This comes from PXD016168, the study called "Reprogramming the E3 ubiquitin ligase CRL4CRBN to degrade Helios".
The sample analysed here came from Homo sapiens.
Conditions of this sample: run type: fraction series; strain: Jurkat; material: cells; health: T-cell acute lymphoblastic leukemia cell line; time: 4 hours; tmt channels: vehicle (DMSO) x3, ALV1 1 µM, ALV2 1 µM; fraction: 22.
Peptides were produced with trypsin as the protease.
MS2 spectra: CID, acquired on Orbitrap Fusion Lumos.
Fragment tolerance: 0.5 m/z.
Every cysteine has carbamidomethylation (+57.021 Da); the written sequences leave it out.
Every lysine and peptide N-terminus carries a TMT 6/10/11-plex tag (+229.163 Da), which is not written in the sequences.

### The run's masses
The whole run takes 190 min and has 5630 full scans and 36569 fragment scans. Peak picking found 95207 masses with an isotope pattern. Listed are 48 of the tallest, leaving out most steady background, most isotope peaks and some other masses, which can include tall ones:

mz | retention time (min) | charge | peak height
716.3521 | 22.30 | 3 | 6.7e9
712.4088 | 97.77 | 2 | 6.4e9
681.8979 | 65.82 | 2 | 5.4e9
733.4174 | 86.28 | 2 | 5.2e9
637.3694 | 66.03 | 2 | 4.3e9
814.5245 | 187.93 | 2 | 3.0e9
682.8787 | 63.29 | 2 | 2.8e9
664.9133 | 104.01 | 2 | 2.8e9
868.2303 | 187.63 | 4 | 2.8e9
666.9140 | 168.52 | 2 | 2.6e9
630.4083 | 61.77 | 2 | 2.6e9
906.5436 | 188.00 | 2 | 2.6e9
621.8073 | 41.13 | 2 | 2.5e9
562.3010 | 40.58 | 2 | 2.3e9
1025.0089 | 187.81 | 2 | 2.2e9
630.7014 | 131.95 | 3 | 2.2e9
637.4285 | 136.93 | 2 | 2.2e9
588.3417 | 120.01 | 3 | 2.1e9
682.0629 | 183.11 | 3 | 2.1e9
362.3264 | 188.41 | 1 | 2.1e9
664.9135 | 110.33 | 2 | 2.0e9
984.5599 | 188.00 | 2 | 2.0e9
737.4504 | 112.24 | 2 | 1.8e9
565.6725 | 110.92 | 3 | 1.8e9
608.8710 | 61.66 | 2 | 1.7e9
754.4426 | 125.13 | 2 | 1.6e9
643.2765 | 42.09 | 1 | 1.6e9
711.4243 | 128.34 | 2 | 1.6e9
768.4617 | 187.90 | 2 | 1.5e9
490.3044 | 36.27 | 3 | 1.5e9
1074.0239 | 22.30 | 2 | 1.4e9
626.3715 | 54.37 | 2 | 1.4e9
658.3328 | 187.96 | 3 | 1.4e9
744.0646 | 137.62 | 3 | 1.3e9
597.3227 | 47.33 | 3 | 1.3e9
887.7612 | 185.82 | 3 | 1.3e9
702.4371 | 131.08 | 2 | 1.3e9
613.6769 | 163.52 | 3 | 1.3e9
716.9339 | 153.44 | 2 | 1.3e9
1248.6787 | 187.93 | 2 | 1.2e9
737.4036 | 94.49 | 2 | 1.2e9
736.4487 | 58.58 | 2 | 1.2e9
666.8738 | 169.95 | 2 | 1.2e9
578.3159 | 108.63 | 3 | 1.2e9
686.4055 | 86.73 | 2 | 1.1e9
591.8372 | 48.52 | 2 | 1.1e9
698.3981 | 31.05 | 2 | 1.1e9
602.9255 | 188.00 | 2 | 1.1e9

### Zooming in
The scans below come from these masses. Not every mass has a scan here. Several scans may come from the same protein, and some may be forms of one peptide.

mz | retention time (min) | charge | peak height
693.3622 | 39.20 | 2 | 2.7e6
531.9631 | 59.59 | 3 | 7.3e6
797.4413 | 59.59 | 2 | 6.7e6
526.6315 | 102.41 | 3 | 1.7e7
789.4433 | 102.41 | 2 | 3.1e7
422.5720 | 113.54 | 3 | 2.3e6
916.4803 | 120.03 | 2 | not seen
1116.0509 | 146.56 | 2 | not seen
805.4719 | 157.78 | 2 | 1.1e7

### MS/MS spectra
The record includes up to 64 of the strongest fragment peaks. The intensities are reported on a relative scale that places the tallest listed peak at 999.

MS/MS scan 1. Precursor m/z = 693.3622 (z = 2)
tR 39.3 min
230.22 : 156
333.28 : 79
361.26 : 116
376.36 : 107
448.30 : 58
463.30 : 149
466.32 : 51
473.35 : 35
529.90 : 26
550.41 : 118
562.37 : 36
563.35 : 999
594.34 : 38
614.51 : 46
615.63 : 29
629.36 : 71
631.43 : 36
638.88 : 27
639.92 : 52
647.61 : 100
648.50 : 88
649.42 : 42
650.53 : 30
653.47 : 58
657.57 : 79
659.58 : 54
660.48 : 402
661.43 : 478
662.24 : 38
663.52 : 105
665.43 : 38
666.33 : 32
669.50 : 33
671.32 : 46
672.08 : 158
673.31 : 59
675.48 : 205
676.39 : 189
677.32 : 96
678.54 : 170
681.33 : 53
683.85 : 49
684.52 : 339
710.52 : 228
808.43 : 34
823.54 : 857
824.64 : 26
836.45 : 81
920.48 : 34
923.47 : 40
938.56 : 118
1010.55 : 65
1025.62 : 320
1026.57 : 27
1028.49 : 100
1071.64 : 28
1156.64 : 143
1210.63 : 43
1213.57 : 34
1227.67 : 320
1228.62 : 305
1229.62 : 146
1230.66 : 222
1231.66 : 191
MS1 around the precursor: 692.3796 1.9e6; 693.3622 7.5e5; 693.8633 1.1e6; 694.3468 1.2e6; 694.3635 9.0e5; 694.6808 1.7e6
Possible peptides:
* MSDICSSK | 99%
Assigned peaks: b3 563.35; y5 823.54; parent-H2O++ 684.52; y7 1025.62; y4 710.52; y2 463.30; y3 550.41; y6 938.56; b1 361.26; y1 376.36; b5 836.45; a1 333.28; b7 1010.55; b2 448.30; b6 923.47; a5 808.43; y6-H2O 920.48; y7 13C 1026.57; y5 13C 824.64

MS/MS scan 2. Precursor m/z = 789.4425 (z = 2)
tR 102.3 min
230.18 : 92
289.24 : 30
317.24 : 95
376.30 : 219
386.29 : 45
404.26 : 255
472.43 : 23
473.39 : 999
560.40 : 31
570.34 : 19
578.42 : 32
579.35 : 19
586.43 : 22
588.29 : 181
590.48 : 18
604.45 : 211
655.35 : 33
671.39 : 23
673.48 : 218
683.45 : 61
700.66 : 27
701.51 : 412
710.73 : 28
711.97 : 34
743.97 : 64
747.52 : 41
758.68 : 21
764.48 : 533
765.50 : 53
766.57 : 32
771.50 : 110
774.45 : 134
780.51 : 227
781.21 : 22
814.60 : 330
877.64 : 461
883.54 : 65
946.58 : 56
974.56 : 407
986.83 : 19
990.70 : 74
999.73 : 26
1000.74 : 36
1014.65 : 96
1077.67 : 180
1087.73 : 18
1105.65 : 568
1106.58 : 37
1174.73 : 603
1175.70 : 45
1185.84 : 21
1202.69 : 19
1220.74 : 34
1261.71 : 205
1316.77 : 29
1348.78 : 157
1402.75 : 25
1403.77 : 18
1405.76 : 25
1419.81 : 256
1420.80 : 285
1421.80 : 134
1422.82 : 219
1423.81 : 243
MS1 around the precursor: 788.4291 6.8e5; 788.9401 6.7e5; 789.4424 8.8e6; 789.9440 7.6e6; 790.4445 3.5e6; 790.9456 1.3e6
Possible peptides:
* SSPSIICMPK | 99%
Assigned peaks: y2 or a3 473.39; y8 1174.73; b8 1105.65; y4 764.48; y5 877.64; b5 701.51; b7 974.56; b6 814.60; b2 404.26; parent-H2O++ 780.51; y1 or a2 376.30; a5 673.48; y3 604.45; y9 1261.71; b4 588.29; y7 1077.67; b1 317.24; y6 990.70; b5-H2O 683.45; a7 946.58; y4 13C 765.50; y8 13C 1175.70; b2-H2O 386.29; y4-NH3 747.52; b8 13C 1106.58; a4 560.40; a1 289.24; y3-H2O 586.43; b4-H2O 570.34; b9 1202.69

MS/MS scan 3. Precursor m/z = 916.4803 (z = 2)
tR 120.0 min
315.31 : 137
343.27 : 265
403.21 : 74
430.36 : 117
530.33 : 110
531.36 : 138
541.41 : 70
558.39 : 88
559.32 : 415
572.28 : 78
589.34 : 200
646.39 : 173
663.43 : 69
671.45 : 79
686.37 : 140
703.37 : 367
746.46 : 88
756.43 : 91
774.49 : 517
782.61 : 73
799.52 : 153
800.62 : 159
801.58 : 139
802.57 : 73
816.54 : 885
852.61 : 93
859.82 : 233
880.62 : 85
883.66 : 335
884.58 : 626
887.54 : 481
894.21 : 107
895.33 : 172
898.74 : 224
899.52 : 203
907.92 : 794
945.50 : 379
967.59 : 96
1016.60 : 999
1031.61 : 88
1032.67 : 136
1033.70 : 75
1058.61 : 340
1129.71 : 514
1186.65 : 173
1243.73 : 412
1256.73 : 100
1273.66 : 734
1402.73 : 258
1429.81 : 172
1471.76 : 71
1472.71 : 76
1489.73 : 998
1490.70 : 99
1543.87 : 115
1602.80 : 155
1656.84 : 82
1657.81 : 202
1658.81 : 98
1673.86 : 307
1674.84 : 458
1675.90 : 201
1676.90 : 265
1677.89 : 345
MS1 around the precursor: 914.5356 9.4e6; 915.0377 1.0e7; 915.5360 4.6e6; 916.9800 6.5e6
Possible peptides:
* LSESQLELNWNNR | 99%
Assigned peaks: b7 1016.60; y12 1489.73; y6 816.54; parent-H2O++ 907.92; y10 1273.66; b5 774.49; b8 1129.71; b6 887.54; b3 559.32; b9 1243.73; y7 945.50; y5 703.37; y8 1058.61; b1 343.27; y11 1402.73; b12 1657.81; y4 589.34; y9 1186.65; b4 646.39; b10 1429.81; y6-NH3 799.52; y5-NH3 686.37; a3 531.36; a1 315.31; b2 430.36; b11 1543.87; y10-NH3 1256.73; y12 13C 1490.70; b12 13C 1658.81; b5-H2O 756.43; a5 746.46; y4-NH3 572.28; y12-NH3 1472.71; y3 403.21; y12-H2O 1471.76; b3-H2O 541.41

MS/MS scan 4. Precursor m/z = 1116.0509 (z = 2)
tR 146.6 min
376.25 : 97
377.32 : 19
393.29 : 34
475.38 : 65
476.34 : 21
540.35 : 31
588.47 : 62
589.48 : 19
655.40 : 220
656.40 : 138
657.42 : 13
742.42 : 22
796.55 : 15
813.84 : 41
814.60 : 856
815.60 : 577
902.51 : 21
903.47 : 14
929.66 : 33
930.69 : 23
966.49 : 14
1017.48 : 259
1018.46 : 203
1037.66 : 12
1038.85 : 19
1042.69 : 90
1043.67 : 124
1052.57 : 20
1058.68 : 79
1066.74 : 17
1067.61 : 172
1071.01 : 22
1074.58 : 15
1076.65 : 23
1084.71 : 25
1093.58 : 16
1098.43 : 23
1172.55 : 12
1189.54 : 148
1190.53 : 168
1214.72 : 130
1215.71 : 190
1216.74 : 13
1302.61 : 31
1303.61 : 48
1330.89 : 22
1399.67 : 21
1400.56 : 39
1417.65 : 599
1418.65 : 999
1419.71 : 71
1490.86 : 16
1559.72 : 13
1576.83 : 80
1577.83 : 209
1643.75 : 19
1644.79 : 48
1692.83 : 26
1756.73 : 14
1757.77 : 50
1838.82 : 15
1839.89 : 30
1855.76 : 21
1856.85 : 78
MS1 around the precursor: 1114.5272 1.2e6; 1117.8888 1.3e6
Possible peptides:
* YFDSCN(+0.98)GDLDPEIVK | 99%
Assigned peaks: y5 814.60; b10 1417.65; y5 13C 815.60; b6 1017.48; b3 655.40; b6 13C 1018.46; b8 1189.54; y9 1214.72; y1 376.25; y7 1042.69; y12 1576.83; y2 475.38; y3 588.47; b10-NH3 1400.56; b1 393.29; y6 929.66; b9 1302.61; b2 540.35; y6 13C 930.69; b4 742.42; b5 902.51; b10-H2O 1399.67; y2 13C 476.34; b14 1855.76; b12 1643.75; y1 13C 377.32; y3 13C 589.48; b7 1074.58; y5-H2O 796.55; b13 1756.73; b5 13C 903.47; b8-NH3 1172.55

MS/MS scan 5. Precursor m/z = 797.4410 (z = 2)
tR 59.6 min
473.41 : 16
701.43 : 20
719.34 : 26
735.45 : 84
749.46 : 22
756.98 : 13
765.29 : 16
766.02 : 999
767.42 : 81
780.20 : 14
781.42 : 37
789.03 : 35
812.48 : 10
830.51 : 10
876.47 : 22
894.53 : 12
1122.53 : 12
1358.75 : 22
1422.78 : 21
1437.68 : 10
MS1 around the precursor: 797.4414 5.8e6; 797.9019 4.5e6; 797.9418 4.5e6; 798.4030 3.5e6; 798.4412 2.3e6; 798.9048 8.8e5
Possible peptides:
* SSPSIICM(+15.99)PK | 90%
Assigned peaks: y5-NH3 876.47; b5 701.43

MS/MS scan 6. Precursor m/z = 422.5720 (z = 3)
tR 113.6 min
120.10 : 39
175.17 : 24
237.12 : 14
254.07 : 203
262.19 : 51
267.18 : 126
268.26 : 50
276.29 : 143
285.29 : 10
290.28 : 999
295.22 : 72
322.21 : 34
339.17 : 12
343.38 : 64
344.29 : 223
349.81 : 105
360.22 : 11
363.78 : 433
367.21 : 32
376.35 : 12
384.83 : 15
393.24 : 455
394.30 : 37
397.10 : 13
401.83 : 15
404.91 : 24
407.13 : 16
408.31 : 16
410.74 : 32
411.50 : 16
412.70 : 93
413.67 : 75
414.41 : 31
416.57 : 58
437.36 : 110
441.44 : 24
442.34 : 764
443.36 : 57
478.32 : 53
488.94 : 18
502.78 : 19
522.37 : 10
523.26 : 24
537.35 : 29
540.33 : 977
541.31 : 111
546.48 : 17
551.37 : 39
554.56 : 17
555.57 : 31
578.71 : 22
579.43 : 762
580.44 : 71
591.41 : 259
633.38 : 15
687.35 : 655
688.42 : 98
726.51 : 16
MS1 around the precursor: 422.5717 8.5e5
Possible peptides:
* LVHFFMSR | 99%
Assigned peaks: b3++ 290.28; y4 540.33; b2 442.34; b3 579.43; y5 687.35; y3 393.24; b4++ 363.78; y5++ 344.29; y4 13C 541.31; b5++ 437.36; y5 13C 688.42; y6++ 412.70; b3 13C 580.44; b1 343.38; b2 13C 443.36; y2 262.19; Imm-F 120.10; a3 551.37; y3 13C 394.30; a2 414.41; b7-H2O++ 537.35; y1 175.17; y4-NH3 523.26; b4 726.51

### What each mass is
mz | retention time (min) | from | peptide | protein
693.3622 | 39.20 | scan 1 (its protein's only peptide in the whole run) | MSDICSSK | TCHP (rests on one peptide)
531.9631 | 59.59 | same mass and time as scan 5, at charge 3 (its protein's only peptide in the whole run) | SSPSIICM(+15.99)PK | CNOT2 (rests on one peptide)
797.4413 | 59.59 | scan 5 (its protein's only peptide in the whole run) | SSPSIICM(+15.99)PK | CNOT2 (rests on one peptide)
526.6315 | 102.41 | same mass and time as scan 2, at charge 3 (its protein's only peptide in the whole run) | SSPSIICMPK | CNOT2 (rests on one peptide)
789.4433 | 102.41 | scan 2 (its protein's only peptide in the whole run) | SSPSIICMPK | CNOT2 (rests on one peptide)
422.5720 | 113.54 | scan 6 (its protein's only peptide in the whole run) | LVHFFMSR | WDR17 (rests on one peptide)
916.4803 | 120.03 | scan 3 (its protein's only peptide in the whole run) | LSESQLELNWNNR | IL2RG (rests on one peptide)
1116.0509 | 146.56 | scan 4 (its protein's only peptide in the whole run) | YFDSCN(+0.98)GDLDPEIVK | CDK5 (rests on one peptide)
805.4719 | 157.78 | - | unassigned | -